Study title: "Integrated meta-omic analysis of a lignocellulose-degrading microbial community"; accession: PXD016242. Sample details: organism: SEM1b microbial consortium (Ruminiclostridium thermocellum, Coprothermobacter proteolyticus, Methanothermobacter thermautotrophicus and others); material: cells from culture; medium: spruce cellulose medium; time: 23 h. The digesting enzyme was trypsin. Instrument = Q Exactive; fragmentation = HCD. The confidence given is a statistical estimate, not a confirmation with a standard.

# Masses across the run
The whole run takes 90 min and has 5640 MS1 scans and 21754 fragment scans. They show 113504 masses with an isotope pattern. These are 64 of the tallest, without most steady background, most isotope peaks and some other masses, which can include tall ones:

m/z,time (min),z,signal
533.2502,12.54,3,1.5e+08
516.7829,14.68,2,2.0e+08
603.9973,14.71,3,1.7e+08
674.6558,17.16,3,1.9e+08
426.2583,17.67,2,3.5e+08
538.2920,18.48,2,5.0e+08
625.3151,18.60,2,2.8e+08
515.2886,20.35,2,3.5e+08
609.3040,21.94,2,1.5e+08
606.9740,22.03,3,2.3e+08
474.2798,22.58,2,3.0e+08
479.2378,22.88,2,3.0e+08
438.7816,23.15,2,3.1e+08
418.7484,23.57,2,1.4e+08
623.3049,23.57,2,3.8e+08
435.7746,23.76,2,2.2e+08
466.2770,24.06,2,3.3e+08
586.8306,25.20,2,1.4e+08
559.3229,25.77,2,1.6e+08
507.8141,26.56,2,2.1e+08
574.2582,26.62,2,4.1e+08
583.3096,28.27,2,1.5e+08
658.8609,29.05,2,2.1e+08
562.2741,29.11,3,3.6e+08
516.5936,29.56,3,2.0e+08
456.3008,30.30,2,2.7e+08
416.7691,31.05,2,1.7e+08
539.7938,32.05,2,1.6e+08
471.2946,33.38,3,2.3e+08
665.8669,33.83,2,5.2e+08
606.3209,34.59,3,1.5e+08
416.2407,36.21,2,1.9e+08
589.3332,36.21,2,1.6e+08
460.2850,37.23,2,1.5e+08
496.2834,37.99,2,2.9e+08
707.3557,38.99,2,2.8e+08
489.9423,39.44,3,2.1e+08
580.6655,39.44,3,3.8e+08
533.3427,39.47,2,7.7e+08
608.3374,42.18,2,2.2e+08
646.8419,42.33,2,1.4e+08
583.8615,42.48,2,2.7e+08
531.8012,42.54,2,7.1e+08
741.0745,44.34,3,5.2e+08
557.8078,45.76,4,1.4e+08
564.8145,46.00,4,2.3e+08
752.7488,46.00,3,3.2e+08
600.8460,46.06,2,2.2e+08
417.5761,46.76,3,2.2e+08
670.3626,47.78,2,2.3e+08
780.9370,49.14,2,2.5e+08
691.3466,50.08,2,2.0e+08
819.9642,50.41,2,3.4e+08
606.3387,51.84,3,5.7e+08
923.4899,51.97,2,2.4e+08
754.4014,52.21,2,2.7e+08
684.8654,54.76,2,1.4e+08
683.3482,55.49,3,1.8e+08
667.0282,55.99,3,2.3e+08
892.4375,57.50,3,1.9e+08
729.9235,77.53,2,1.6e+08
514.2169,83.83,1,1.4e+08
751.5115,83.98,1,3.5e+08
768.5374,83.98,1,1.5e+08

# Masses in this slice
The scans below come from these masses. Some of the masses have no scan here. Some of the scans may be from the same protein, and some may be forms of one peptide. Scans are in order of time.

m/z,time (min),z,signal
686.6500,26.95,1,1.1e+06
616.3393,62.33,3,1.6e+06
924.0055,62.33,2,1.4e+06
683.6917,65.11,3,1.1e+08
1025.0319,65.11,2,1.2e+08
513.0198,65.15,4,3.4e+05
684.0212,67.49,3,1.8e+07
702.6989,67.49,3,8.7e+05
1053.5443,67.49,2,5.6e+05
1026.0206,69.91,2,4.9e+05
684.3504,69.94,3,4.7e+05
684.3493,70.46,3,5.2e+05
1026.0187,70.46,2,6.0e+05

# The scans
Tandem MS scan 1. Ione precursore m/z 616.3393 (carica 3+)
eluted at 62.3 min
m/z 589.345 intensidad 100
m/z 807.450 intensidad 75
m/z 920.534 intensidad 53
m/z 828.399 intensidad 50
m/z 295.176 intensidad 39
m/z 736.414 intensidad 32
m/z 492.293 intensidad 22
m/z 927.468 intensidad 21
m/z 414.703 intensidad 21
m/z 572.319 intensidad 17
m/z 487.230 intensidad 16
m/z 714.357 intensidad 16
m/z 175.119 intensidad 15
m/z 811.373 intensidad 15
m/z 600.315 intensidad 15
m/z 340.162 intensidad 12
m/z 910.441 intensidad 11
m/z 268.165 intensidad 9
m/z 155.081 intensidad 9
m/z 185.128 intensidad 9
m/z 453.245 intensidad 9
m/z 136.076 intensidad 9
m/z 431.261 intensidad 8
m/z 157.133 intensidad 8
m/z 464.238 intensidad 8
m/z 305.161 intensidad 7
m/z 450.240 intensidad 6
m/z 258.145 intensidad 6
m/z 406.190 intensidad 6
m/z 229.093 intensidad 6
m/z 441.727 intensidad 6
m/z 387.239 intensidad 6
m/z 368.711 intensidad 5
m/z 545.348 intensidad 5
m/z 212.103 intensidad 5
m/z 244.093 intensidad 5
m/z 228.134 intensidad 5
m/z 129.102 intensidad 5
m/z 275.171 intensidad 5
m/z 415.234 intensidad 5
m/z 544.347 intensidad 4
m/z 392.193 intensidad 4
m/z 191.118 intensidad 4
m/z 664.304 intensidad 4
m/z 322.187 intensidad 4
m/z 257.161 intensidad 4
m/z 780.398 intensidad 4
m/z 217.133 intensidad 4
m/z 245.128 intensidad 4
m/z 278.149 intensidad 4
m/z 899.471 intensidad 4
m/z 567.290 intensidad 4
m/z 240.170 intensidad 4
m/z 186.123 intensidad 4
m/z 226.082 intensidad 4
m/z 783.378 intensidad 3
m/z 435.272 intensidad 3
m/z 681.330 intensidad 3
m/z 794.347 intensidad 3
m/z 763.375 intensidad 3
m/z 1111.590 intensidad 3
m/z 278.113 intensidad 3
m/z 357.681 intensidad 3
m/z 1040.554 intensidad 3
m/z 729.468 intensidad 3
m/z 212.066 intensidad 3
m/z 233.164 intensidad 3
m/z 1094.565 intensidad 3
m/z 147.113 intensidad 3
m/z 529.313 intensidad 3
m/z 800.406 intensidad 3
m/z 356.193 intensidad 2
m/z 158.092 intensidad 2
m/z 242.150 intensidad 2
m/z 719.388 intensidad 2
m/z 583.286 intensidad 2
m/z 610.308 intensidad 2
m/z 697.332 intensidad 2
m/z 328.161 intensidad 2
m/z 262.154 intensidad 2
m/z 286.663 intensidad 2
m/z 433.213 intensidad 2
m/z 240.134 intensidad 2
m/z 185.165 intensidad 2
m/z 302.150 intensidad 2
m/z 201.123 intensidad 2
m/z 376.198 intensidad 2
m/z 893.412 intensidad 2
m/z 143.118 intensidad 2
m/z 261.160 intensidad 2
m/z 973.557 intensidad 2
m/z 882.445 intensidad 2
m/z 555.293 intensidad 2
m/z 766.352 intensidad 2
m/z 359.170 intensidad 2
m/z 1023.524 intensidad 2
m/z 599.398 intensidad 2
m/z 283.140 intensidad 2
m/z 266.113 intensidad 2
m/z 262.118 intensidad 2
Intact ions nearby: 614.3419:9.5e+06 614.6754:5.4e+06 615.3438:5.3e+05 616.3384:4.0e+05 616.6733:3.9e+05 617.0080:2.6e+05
Peak identities: 175.119 [y1 +R], 322.187 [y2 +F], 435.272 [y3 +I], 492.293 [y4 +G], 589.345 [y5 +P], 295.176 [y5(2+)], 736.414 [y6 +F], 368.711 [y6(2+)], 807.450 [y7 +A], 920.534 [y8 +L], 245.128 [b2 +FP], 359.170 [b3 +N], 487.230 [b4 +Q], 600.315 [b5 +I], 714.357 [b6 +N], 828.399 [b7 +N], 927.468 [b8 +V], 1040.554 [b9 +L], 1111.590 [b10 +A], 158.092 [y1-17], 305.161 [y2-17], 572.319 [y5-17], 286.663 [y5-17(2+)], 719.388 [y6-17], 583.286 [b5-17], 697.332 [b6-17], 811.373 [b7-17], 910.441 [b8-17], 1023.524 [b9-17], 1094.565 [b10-17], 217.133 [a2], 800.406 [a7], 899.471 [a8], 155.081 [internal PG], 157.133 [internal LA-28], 185.128 [internal LA], 212.103 [internal PN], 228.134 [internal IN], 229.093 [internal NN], 233.164 [internal IF-28], 242.150 [internal QI], 261.160 [internal IF], 268.165 [internal PGI], 302.150 [internal FPG], 328.161 [internal NNV], 340.162 [internal PNQ], 356.193 [internal NQI], 415.234 [internal FPGI], 453.245 [internal PNQI], 567.290 [internal PNQIN], 681.330 [internal PNQINN]
Leading candidate: FPNQINNVLAFPGIFR, probability 0.95

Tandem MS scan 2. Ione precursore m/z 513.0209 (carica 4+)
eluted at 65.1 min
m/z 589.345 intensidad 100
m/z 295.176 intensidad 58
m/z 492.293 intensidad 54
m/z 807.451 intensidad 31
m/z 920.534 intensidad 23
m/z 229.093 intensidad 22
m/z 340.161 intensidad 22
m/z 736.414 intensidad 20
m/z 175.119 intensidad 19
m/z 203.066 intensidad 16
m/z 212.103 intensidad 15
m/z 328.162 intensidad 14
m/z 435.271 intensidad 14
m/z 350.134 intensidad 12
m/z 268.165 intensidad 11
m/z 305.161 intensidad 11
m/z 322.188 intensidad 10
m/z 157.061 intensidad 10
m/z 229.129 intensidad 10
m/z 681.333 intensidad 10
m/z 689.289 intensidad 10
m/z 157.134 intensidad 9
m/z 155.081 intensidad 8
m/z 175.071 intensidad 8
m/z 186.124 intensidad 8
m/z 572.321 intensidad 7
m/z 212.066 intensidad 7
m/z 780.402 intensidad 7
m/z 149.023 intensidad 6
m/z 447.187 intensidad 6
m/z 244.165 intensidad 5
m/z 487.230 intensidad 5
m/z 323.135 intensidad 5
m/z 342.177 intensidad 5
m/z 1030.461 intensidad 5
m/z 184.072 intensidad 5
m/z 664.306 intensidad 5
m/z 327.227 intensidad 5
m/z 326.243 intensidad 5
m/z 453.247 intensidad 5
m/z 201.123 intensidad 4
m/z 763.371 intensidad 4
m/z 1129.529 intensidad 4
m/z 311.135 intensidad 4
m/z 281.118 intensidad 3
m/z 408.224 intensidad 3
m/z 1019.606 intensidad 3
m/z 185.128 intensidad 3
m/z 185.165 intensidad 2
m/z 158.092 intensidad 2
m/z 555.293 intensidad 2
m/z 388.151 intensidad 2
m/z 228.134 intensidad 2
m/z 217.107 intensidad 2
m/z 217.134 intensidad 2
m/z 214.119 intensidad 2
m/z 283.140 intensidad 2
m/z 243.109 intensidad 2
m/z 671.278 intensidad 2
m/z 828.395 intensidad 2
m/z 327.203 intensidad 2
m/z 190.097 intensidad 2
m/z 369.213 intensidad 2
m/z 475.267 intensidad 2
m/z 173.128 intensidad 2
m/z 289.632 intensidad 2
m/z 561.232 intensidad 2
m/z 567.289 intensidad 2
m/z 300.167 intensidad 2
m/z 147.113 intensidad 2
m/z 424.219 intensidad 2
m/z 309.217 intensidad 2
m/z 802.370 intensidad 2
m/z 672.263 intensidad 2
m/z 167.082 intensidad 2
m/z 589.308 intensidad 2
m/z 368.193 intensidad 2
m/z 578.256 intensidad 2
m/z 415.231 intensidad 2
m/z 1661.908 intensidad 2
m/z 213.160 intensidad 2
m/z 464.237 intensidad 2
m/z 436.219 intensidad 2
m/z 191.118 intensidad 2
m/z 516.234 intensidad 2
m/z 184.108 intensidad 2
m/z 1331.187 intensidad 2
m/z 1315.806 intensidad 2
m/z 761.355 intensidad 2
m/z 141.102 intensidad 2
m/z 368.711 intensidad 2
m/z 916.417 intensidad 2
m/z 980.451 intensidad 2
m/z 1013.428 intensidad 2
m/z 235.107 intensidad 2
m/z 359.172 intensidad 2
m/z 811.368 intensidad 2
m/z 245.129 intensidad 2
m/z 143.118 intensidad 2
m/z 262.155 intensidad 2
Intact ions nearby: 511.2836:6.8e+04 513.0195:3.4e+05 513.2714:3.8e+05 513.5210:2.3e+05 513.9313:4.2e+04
Compared with scan 1, this peptide measures about 202.06 Da heavier. Shared peaks include that scan's y3, y4, y5, y5(2+), y6, y6(2+), y7 and y8. Shifted by that mass: scan 1's b2 to 447.187 (b4 here), b3 to 561.232 (b5 here), b4 to 689.289 (b6 here), b5 to 802.370 (b7 here), b6 to 916.417 (b8 here).
Peak identities: 175.119 [y1 +R], 322.188 [y2 +F], 435.271 [y3 +I], 492.293 [y4 +G], 589.345 [y5 +P], 295.176 [y5(2+)], 736.414 [y6 +F], 368.711 [y6(2+)], 807.451 [y7 +A], 920.534 [y8 +L], 1019.606 [y9 +V], 203.066 [b2 +SD], 350.134 [b3 +F], 447.187 [b4 +P], 561.232 [b5 +N], 689.289 [b6 +Q], 802.370 [b7 +I], 916.417 [b8 +N], 1030.461 [b9 +N], 1129.529 [b10 +V], 158.092 [y1-17], 305.161 [y2-17], 475.267 [y4-17], 572.321 [y5-17], 671.278 [b6-18], 672.263 [b6-17], 1013.428 [b9-17], 175.071 [a2], 155.081 [internal PG], 157.134 [internal LA-28], 184.108 [internal PN-28], 185.128 [internal LA], 185.165 [internal VL-28], 186.124 [internal NV-28], 212.103 [internal PN], 213.160 [internal VL], 214.119 [internal NV], 217.134 [internal FP-28], 228.134 [internal IN], 229.093 [internal NN], 243.109 [internal NQ], 245.129 [internal FP], 268.165 [internal PGI], 327.203 [internal NVL], 328.162 [internal NNV], 340.161 [internal PNQ], 342.177 [internal INN], 359.172 [internal FPN], 415.231 [internal FPGI], 453.247 [internal PNQI], 487.230 [internal FPNQ], 567.289 [internal PNQIN], 681.333 [internal PNQINN]
Leading candidate: SDFPNQINNVLAFPGIFR, probability 0.99

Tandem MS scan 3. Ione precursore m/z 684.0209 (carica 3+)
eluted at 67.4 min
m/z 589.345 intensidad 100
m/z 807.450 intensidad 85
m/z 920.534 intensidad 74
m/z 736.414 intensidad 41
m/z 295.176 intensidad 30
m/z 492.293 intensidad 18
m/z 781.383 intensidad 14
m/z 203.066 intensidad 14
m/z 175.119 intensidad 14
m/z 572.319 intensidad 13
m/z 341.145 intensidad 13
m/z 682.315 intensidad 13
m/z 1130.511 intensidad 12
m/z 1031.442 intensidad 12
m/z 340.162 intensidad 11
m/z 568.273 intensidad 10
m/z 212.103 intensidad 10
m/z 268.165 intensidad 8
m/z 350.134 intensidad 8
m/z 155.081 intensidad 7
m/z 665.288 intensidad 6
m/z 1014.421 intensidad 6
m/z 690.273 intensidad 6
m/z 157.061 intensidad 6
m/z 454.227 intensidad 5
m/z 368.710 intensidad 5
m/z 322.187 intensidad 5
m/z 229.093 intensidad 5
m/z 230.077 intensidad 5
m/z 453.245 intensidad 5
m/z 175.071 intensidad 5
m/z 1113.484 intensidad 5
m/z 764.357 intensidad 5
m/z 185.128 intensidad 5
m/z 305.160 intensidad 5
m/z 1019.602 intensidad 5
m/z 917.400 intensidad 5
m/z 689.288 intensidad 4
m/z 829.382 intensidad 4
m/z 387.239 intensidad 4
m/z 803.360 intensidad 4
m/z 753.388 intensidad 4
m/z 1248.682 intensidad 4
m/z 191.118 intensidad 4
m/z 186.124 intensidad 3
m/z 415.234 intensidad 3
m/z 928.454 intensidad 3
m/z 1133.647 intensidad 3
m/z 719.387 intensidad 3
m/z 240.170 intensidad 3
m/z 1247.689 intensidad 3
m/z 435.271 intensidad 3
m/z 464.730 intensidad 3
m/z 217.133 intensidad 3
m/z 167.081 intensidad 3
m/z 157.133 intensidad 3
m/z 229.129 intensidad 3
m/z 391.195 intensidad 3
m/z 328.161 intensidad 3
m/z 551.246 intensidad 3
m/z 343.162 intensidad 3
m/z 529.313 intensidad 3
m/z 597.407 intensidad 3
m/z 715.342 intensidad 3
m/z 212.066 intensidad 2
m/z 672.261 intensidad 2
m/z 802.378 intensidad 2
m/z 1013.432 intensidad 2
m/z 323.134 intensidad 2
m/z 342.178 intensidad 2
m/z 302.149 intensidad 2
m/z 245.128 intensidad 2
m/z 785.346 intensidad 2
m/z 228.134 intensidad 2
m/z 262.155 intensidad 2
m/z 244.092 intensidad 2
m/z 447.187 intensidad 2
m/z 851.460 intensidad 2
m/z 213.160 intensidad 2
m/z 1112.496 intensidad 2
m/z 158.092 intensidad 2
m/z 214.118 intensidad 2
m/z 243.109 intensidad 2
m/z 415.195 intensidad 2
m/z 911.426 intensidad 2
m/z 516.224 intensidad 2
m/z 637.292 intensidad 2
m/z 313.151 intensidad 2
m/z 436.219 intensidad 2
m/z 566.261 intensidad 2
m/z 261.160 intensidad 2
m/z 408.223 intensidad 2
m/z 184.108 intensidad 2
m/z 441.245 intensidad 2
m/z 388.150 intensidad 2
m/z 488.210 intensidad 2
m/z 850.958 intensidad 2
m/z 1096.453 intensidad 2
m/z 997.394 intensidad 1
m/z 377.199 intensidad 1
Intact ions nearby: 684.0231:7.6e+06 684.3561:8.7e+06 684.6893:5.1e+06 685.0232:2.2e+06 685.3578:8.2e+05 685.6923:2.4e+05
Peak identities: 175.119 [y1 +R], 322.187 [y2 +F], 435.271 [y3 +I], 492.293 [y4 +G], 589.345 [y5 +P], 295.176 [y5(2+)], 736.414 [y6 +F], 368.710 [y6(2+)], 807.450 [y7 +A], 920.534 [y8 +L], 1019.602 [y9 +V], 1133.647 [y10 +N], 1247.689 [y11 +N], 850.958 [y15(2+)], 203.066 [b2 +SD], 350.134 [b3 +F], 447.187 [b4 +P], 690.273 [b6 +NQ[Deamidated]], 803.360 [b7 +I], 917.400 [b8 +N], 1031.442 [b9 +N], 1130.511 [b10 +V], 158.092 [y1-17], 305.160 [y2-17], 572.319 [y5-17], 719.387 [y6-17], 672.261 [b6-18], 785.346 [b7-18], 1013.432 [b9-18], 1014.421 [b9-17], 1112.496 [b10-18], 1113.484 [b10-17], 175.071 [a2], 155.081 [internal PG], 157.133 [internal LA-28], 184.108 [internal PN-28], 185.128 [internal LA], 186.124 [internal NV-28], 212.103 [internal PN], 213.160 [internal VL], 214.118 [internal NV], 217.133 [internal FP-28], 228.134 [internal IN], 229.093 [internal NN], 244.092 [internal NQ[Deamidated]], 245.128 [internal FP], 261.160 [internal IF], 268.165 [internal PGI], 302.149 [internal FPG], 328.161 [internal NNV], 341.145 [internal PNQ[Deamidated]], 342.178 [internal INN], 415.234 [internal FPGI], 441.245 [internal INNV], 454.227 [internal PNQ[Deamidated]I], 488.210 [internal FPNQ[Deamidated]], 568.273 [internal PNQ[Deamidated]IN], 682.315 [internal PNQ[Deamidated]INN], 851.460 [y15(2+)+i], 1248.682 [y11+i]
Leading candidate: SDFPNQ[Deamidated]INNVLAFPGIFR, probability 0.50; or SDFPN[Deamidated]QINNVLAFPGIFR, probability 0.45

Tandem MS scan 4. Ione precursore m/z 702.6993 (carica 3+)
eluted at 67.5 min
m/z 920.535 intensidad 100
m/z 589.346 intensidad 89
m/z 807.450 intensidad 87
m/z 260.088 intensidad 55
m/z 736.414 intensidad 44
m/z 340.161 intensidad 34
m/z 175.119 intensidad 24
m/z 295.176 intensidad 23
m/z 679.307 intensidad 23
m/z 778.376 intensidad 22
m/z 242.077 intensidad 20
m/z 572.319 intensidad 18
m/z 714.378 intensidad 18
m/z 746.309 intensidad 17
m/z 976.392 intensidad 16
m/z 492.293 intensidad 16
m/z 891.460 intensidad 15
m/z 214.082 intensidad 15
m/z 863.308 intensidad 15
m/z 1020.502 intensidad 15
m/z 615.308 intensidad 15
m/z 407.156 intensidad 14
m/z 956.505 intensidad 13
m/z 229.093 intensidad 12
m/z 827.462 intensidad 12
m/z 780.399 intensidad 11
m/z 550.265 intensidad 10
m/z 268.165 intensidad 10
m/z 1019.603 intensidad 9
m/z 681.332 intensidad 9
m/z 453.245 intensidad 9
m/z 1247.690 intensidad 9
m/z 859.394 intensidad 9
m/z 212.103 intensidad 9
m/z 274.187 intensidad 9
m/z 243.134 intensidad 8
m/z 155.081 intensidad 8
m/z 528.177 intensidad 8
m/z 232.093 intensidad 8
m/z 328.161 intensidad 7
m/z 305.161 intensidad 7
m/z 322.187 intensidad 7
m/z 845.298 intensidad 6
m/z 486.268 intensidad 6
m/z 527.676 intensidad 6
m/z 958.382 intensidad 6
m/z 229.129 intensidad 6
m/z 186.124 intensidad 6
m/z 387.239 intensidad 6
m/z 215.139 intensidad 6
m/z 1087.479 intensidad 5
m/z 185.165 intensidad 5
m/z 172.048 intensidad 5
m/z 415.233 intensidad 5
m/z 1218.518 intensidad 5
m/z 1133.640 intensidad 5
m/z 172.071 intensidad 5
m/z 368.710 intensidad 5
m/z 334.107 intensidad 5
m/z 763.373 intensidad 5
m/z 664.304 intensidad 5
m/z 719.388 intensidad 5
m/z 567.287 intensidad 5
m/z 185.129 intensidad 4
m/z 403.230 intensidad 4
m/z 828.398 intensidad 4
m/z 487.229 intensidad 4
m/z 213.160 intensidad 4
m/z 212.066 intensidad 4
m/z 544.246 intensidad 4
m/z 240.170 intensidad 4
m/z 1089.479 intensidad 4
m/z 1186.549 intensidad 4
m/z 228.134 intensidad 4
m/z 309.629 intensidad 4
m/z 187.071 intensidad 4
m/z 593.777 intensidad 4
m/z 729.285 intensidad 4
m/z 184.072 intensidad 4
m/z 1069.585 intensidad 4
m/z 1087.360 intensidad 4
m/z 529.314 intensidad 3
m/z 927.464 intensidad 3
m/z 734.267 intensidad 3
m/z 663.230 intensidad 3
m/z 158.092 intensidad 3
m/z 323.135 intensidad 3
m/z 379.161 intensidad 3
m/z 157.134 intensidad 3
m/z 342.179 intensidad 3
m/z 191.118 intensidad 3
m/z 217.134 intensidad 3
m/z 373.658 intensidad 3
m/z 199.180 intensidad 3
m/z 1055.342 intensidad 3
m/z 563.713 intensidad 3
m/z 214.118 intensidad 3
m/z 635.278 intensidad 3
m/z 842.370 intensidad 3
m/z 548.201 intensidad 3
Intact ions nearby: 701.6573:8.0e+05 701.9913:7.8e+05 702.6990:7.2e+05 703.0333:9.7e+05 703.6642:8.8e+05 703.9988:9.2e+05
Compared with scan 2, the neutral mass is about 57.02 Da heavier. Shared peaks include scan 2's y4, y5, y5(2+), y6, y6(2+), y7, y8 and y9. Shifted by that mass: that scan's b2 to 260.088, b3 to 407.156, b6 to 746.309, b7 to 859.394, b9 to 1087.479.
Peak identities: 175.119 [y1 +R], 322.187 [y2 +F], 492.293 [y4 +GI], 589.346 [y5 +P], 295.176 [y5(2+)], 736.414 [y6 +F], 368.710 [y6(2+)], 807.450 [y7 +A], 920.535 [y8 +L], 1019.603 [y9 +V], 1133.640 [y10 +N], 1247.690 [y11 +N], 260.088 [b2 +[Carbamidomethyl]-SD], 407.156 [b3 +F], 746.309 [b6 +PNQ], 859.394 [b7 +I], 1087.479 [b9 +NN], 1186.549 [b10 +V], 158.092 [y1-17], 305.161 [y2-17], 572.319 [y5-17], 719.388 [y6-17], 242.077 [b2-18], 729.285 [b6-17], 842.370 [b7-17], 232.093 [a2], 379.161 [a3], 155.081 [internal PG], 157.134 [internal LA-28], 185.129 [internal LA], 185.165 [internal VL-28], 186.124 [internal NV-28], 212.103 [internal PN], 213.160 [internal VL], 214.118 [internal NV], 228.134 [internal IN], 229.093 [internal NN], 268.165 [internal PGI], 328.161 [internal NNV], 340.161 [internal PNQ], 342.179 [internal INN], 415.233 [internal FPGI], 453.245 [internal PNQI], 487.229 [internal FPNQ], 567.287 [internal PNQIN], 681.332 [internal PNQINN]
Leading candidate: [Carbamidomethyl]-SDFPNQINNVLAFPGIFR, probability 0.70

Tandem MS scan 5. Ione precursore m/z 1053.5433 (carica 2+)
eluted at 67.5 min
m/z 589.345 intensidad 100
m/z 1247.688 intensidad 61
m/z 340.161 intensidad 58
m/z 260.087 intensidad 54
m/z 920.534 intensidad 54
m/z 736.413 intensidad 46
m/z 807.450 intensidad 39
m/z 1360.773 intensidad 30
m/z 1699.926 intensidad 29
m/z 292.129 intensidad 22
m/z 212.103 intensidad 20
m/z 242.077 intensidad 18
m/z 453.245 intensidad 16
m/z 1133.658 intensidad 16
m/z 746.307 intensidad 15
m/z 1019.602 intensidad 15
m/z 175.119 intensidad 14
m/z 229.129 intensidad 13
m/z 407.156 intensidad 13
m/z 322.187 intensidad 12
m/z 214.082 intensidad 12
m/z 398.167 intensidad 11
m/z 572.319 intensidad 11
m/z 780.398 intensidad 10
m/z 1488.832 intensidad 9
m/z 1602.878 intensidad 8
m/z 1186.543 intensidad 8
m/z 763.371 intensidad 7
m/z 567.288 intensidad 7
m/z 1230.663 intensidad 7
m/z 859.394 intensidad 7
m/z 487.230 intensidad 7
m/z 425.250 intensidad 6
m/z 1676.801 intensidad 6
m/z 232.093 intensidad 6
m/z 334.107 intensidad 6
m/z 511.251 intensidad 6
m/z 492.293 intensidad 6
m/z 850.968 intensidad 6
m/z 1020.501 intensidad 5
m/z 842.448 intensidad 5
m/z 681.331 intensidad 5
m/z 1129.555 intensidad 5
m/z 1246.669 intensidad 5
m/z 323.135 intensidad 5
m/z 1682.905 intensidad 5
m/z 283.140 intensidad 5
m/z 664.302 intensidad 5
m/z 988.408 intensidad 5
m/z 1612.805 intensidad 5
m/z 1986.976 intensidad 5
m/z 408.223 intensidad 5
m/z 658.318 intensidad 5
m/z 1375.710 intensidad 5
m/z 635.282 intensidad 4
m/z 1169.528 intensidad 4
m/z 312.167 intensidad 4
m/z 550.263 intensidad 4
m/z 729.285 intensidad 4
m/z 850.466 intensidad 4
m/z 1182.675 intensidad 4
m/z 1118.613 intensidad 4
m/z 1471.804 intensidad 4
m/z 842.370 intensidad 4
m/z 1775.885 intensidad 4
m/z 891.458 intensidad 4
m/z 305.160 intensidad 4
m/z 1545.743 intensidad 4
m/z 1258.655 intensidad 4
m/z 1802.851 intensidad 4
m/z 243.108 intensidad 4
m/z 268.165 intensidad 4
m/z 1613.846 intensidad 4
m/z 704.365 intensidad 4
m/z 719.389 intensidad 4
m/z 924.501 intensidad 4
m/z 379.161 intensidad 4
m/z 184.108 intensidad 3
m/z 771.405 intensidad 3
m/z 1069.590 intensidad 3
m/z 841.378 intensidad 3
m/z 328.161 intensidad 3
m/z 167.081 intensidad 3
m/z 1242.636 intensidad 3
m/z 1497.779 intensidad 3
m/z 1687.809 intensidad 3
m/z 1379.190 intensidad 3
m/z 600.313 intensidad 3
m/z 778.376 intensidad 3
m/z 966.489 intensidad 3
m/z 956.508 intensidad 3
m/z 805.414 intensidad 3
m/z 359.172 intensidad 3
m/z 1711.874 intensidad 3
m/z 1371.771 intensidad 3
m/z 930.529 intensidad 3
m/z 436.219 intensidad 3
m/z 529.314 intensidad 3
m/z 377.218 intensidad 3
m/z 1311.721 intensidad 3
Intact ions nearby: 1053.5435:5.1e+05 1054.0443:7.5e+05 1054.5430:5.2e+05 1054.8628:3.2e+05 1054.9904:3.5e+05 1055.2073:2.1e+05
Compared with scan 2, this peptide measures about 57.02 Da heavier. Recurring here: that scan's y1, y2, y4, y5, y6, y7, y8 and y9. Shifted by that mass: scan 2's b2 to 260.087, b3 to 407.156, b6 to 746.307, b7 to 859.394, b10 to 1186.543.
Peak identities: 175.119 [y1 +R], 322.187 [y2 +F], 492.293 [y4 +GI], 589.345 [y5 +P], 736.413 [y6 +F], 807.450 [y7 +A], 920.534 [y8 +L], 1019.602 [y9 +V], 1247.688 [y11 +NN], 1360.773 [y12 +I], 1488.832 [y13 +Q], 1602.878 [y14 +N], 1699.926 [y15 +P], 850.466 [y15(2+)], 260.087 [b2 +[Carbamidomethyl]-SD], 407.156 [b3 +F], 746.307 [b6 +PNQ], 859.394 [b7 +I], 1186.543 [b10 +NNV], 305.160 [y2-17], 572.319 [y5-17], 719.389 [y6-17], 1230.663 [y11-17], 1471.804 [y13-17], 1682.905 [y15-17], 242.077 [b2-18], 729.285 [b6-17], 841.378 [b7-18], 842.370 [b7-17], 1169.528 [b10-17], 232.093 [a2], 379.161 [a3], 184.108 [internal PN-28], 212.103 [internal PN], 243.108 [internal NQ], 268.165 [internal PGI], 328.161 [internal NNV], 340.161 [internal PNQ], 359.172 [internal FPN], 453.245 [internal PNQI], 487.230 [internal FPNQ], 567.288 [internal PNQIN], 681.331 [internal PNQINN], 850.968 [y15(2+)+i]
Leading candidate: [Carbamidomethyl]-SDFPNQINNVLAFPGIFR, probability 0.60; or SD[Carbamidomethyl]FPNQINNVLAFPGIFR, probability 0.10

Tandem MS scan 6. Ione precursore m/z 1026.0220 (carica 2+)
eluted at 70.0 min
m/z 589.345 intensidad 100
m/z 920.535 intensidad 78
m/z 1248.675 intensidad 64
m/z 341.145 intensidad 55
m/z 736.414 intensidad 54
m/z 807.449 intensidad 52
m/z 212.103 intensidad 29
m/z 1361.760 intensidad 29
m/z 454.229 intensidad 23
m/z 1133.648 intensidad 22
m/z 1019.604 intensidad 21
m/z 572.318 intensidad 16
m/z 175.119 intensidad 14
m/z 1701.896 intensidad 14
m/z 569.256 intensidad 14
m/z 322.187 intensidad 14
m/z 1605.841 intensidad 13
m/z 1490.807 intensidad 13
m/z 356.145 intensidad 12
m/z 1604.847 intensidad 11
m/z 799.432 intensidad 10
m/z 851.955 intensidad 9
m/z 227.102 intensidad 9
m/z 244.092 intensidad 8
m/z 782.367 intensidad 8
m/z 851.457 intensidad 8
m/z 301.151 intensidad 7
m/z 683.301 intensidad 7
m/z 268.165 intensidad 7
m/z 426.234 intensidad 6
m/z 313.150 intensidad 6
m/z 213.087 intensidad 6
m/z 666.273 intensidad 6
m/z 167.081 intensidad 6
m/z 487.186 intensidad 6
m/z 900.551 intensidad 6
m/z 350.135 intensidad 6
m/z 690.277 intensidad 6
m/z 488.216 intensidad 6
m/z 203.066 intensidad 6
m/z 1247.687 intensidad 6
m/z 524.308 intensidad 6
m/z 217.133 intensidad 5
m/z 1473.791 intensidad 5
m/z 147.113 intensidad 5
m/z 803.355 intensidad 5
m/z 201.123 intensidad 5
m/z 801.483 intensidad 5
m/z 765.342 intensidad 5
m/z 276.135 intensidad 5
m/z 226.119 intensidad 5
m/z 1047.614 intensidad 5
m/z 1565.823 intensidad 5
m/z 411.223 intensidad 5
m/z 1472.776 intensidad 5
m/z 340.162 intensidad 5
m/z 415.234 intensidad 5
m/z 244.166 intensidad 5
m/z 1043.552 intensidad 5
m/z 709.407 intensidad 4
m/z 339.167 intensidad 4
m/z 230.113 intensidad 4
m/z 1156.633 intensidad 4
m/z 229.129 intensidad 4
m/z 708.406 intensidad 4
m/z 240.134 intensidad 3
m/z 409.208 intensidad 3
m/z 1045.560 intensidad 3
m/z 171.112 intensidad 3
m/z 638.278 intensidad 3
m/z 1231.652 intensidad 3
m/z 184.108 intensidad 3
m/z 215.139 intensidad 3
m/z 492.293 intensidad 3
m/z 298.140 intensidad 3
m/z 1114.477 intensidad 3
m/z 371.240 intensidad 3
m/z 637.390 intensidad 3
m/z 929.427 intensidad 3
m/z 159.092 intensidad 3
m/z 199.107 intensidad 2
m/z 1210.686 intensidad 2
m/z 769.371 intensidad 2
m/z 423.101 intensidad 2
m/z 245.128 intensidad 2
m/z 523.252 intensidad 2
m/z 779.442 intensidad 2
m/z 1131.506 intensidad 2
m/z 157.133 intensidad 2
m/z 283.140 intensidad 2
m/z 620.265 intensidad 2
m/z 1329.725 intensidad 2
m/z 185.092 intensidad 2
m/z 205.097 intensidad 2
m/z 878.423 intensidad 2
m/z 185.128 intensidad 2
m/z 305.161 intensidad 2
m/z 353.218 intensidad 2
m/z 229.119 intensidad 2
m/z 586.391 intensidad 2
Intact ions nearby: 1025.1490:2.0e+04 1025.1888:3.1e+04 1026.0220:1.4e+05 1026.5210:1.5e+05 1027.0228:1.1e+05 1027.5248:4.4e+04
Against scan 2, this peptide measures about 1.97 Da heavier. Recurring here: that scan's y1, y2, y4, y5, y6, y7, y8 and y9. Moved by the same mass: scan 2's b10 to 1131.506.
Peak identities: 175.119 [y1 +R], 322.187 [y2 +F], 492.293 [y4 +GI], 589.345 [y5 +P], 736.414 [y6 +F], 807.449 [y7 +A], 920.535 [y8 +L], 1019.604 [y9 +V], 1133.648 [y10 +N], 1248.675 [y11 +N[Deamidated]], 1361.760 [y12 +I], 1490.807 [y13 +Q[Deamidated]], 1604.847 [y14 +N], 1701.896 [y15 +P], 851.457 [y15(2+)], 203.066 [b2 +SD], 350.135 [b3 +F], 690.277 [b6 +PNQ[Deamidated]], 803.355 [b7 +I], 1131.506 [b10 +N[Deamidated]NV], 305.161 [y2-17], 572.318 [y5-17], 1231.652 [y11-17], 1114.477 [b10-17], 157.133 [internal LA-28], 171.112 [internal GI], 184.108 [internal PN-28], 185.128 [internal LA], 201.123 [internal IN[Deamidated]-28], 212.103 [internal PN], 217.133 [internal FP-28], 229.119 [internal IN[Deamidated]], 244.092 [internal NQ[Deamidated]], 245.128 [internal FP], 268.165 [internal PGI], 341.145 [internal PNQ[Deamidated]], 415.234 [internal FPGI], 454.229 [internal PNQ[Deamidated]I], 488.216 [internal FPNQ[Deamidated]], 569.256 [internal PNQ[Deamidated]IN[Deamidated]], 683.301 [internal PNQ[Deamidated]IN[Deamidated]N], 851.955 [y15(2+)+i], 1605.841 [y14+i]
Leading candidate: SDFPNQ[Deamidated]IN[Deamidated]NVLAFPGIFR, probability 0.95

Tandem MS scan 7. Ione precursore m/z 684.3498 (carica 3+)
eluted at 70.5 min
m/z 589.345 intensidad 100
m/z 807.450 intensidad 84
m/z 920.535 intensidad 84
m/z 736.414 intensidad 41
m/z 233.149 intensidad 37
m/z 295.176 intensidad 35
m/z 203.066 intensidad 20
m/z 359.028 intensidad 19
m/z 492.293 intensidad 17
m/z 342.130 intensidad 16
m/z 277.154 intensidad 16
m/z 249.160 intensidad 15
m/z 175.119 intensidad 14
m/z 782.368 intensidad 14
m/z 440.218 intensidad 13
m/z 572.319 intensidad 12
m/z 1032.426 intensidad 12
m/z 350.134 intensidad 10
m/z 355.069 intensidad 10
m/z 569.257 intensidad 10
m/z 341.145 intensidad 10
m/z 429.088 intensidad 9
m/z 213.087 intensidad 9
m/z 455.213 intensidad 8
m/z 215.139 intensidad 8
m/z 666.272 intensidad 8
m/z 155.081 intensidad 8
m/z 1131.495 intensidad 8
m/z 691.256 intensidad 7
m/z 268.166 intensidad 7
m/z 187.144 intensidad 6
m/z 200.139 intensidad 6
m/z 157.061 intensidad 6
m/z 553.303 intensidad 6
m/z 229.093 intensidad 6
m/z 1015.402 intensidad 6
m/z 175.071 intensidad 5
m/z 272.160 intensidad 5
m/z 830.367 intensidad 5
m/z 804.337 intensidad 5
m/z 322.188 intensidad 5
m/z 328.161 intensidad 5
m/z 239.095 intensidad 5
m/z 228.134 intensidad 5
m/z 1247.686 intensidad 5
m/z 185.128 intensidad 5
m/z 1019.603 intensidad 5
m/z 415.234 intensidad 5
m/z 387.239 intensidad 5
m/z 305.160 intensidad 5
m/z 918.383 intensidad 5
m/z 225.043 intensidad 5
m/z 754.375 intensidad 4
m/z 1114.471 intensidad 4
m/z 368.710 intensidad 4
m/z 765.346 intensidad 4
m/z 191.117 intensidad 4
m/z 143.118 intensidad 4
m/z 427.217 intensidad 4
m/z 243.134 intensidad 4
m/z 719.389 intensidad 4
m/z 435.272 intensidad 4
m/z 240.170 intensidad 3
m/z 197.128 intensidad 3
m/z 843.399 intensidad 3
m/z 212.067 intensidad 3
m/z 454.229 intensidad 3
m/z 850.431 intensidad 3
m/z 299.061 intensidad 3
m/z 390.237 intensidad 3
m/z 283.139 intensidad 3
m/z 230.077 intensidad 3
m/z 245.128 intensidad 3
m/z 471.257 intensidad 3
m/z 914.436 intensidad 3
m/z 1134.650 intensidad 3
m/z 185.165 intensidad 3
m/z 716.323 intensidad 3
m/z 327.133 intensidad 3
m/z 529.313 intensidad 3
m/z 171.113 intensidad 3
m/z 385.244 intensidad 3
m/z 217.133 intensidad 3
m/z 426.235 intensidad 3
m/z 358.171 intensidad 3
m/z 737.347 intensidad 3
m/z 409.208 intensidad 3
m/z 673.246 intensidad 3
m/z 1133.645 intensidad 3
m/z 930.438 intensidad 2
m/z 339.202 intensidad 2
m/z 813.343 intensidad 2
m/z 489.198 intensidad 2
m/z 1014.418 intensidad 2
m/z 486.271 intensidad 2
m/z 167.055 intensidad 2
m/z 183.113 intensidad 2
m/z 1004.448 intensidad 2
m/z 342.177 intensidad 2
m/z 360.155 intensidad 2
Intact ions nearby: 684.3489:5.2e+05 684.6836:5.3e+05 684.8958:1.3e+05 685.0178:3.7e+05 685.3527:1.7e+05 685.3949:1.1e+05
Same neutral mass as scan 6, at another charge and at about the same time. A modification may sit on another residue here, which would move the fragments between the two sites. Recurring here: that scan's y2, y4, y5, y6, y7, y8, y9 and y10.
Peak identities: 175.119 [y1 +R], 322.188 [y2 +F], 435.272 [y3 +I], 492.293 [y4 +G], 589.345 [y5 +P], 295.176 [y5(2+)], 736.414 [y6 +F], 368.710 [y6(2+)], 807.450 [y7 +A], 920.535 [y8 +L], 1019.603 [y9 +V], 1133.645 [y10 +N], 1247.686 [y11 +N], 203.066 [b2 +SD], 350.134 [b3 +F], 691.256 [b6 +PN[Deamidated]Q[Deamidated]], 804.337 [b7 +I], 918.383 [b8 +N], 1032.426 [b9 +N], 1131.495 [b10 +V], 305.160 [y2-17], 572.319 [y5-17], 719.389 [y6-17], 673.246 [b6-18], 1014.418 [b9-18], 1015.402 [b9-17], 1114.471 [b10-17], 175.071 [a2], 143.118 [internal GI-28], 155.081 [internal PG], 171.113 [internal GI], 185.128 [internal LA], 200.139 [internal IN-28], 213.087 [internal PN[Deamidated]], 215.139 [internal Q[Deamidated]I-28], 217.133 [internal FP-28], 228.134 [internal IN], 229.093 [internal NN], 243.134 [internal Q[Deamidated]I], 245.128 [internal FP], 268.166 [internal PGI], 328.161 [internal NNV], 342.130 [internal PN[Deamidated]Q[Deamidated]], 342.177 [internal INN], 360.155 [internal DFP], 415.234 [internal FPGI], 455.213 [internal PN[Deamidated]Q[Deamidated]I], 489.198 [internal FPN[Deamidated]Q[Deamidated]], 569.257 [internal PN[Deamidated]Q[Deamidated]IN], 1134.650 [y10+i]
Leading candidate: SDFPN[Deamidated]Q[Deamidated]INNVLAFPGIFR, probability 0.98

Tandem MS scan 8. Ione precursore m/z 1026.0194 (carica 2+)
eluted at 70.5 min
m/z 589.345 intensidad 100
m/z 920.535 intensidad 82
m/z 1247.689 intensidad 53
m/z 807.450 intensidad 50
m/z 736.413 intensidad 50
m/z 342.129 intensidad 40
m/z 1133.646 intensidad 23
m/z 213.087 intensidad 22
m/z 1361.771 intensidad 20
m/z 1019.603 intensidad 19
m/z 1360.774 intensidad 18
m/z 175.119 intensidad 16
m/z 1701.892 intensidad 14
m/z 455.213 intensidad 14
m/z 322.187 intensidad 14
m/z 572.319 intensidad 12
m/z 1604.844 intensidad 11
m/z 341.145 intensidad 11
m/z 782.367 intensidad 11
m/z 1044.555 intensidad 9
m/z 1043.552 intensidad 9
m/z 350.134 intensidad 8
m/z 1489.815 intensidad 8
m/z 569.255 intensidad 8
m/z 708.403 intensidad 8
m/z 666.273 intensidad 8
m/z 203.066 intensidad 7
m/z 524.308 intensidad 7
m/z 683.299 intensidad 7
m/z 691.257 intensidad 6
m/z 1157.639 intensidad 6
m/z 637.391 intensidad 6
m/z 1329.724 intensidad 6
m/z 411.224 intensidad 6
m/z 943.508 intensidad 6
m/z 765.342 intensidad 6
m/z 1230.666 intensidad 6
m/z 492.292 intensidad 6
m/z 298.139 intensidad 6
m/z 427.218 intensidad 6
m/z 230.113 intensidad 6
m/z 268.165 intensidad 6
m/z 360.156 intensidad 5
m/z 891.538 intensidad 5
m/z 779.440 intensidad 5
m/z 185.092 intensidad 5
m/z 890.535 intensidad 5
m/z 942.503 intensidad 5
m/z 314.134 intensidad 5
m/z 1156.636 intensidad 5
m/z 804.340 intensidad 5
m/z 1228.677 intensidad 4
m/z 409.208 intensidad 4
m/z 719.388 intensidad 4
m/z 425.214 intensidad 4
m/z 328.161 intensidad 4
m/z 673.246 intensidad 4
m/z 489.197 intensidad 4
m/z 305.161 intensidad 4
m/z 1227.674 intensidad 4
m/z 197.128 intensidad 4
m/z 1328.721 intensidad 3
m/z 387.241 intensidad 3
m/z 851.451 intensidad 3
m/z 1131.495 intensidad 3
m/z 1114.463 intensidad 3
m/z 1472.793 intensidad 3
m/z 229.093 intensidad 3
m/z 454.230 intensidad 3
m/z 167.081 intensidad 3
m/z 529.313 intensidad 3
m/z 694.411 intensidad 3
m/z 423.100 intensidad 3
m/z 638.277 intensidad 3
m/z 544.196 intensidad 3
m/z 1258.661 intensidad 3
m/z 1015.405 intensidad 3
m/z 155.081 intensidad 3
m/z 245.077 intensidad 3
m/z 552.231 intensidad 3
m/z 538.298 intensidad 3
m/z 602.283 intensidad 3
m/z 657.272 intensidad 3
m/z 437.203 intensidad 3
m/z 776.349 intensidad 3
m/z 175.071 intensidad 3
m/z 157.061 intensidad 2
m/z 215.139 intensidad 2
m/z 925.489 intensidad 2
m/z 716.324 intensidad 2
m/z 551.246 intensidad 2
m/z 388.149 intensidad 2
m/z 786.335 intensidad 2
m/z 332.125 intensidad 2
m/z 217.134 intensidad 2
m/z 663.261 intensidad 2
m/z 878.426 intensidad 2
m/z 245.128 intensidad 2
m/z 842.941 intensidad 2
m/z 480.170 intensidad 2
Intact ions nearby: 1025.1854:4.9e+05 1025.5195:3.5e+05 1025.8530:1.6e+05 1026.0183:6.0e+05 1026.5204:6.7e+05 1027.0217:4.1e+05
The same neutral mass as scan 7, at another charge and at about the same time. The peaks in common include that scan's y4, y5, y6, y7, y8, y9, y10 and y11.
Peak identities: 175.119 [y1 +R], 322.187 [y2 +F], 492.292 [y4 +GI], 589.345 [y5 +P], 736.413 [y6 +F], 807.450 [y7 +A], 920.535 [y8 +L], 1019.603 [y9 +V], 1133.646 [y10 +N], 1247.689 [y11 +N], 1360.774 [y12 +I], 1489.815 [y13 +Q[Deamidated]], 1604.844 [y14 +N[Deamidated]], 1701.892 [y15 +P], 851.451 [y15(2+)], 203.066 [b2 +SD], 350.134 [b3 +F], 691.257 [b6 +PN[Deamidated]Q[Deamidated]], 804.340 [b7 +I], 1131.495 [b10 +NNV], 305.161 [y2-17], 572.319 [y5-17], 719.388 [y6-17], 1230.666 [y11-17], 1472.793 [y13-17], 842.941 [y15-17(2+)], 332.125 [b3-18], 673.246 [b6-18], 786.335 [b7-18], 1015.405 [b9-17], 1114.463 [b10-17], 175.071 [a2], 663.261 [a6], 776.349 [a7], 155.081 [internal PG], 185.092 [internal PN[Deamidated]-28], 213.087 [internal PN[Deamidated]], 217.134 [internal FP-28], 229.093 [internal NN], 245.077 [internal N[Deamidated]Q[Deamidated]], 245.128 [internal FP], 268.165 [internal PGI], 328.161 [internal NNV], 342.129 [internal PN[Deamidated]Q[Deamidated]], 360.156 [internal DFP], 455.213 [internal PN[Deamidated]Q[Deamidated]I], 489.197 [internal FPN[Deamidated]Q[Deamidated]], 569.255 [internal PN[Deamidated]Q[Deamidated]IN], 683.299 [internal PN[Deamidated]Q[Deamidated]INN], 1361.771 [y12+i]
Leading candidate: SDFPN[Deamidated]Q[Deamidated]INNVLAFPGIFR, probability 0.99

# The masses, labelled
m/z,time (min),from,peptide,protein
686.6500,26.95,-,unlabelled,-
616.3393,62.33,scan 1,FPNQINNVLAFPGIFR,Malic protein NAD-binding protein (A3DCA3)
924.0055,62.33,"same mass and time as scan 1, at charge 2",FPNQINNVLAFPGIFR,Malic protein NAD-binding protein (A3DCA3)
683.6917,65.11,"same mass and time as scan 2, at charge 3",SDFPNQINNVLAFPGIFR,Malic protein NAD-binding protein (A3DCA3)
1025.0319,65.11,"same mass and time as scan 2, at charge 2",SDFPNQINNVLAFPGIFR,Malic protein NAD-binding protein (A3DCA3)
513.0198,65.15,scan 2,SDFPNQINNVLAFPGIFR,Malic protein NAD-binding protein (A3DCA3)
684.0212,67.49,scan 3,SDFPNQ[Deamidated]INNVLAFPGIFR (site uncertain),Malic protein NAD-binding protein (A3DCA3)
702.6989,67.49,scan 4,[Carbamidomethyl]-SDFPNQINNVLAFPGIFR (uncertain),"Malic protein NAD-binding protein (A3DCA3), if the peptide is right"
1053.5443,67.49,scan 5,[Carbamidomethyl]-SDFPNQINNVLAFPGIFR (uncertain),"Malic protein NAD-binding protein (A3DCA3), if the peptide is right"
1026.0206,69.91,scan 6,SDFPNQ[Deamidated]IN[Deamidated]NVLAFPGIFR,Malic protein NAD-binding protein (A3DCA3)
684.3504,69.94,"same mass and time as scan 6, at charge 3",SDFPNQ[Deamidated]IN[Deamidated]NVLAFPGIFR,Malic protein NAD-binding protein (A3DCA3)
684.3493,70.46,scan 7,SDFPN[Deamidated]Q[Deamidated]INNVLAFPGIFR,Malic protein NAD-binding protein (A3DCA3)
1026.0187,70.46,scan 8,SDFPN[Deamidated]Q[Deamidated]INNVLAFPGIFR,Malic protein NAD-binding protein (A3DCA3)

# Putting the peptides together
- Scans 1, 2, 3, 6, 7 and 8: 2 peptides of Malic protein NAD-binding protein (Cthe_0344, A3DCA3, Acetivibrio thermocellus). These scans cover residues 308-325 of its 390 residues. Scans 4 and 5 may belong here too.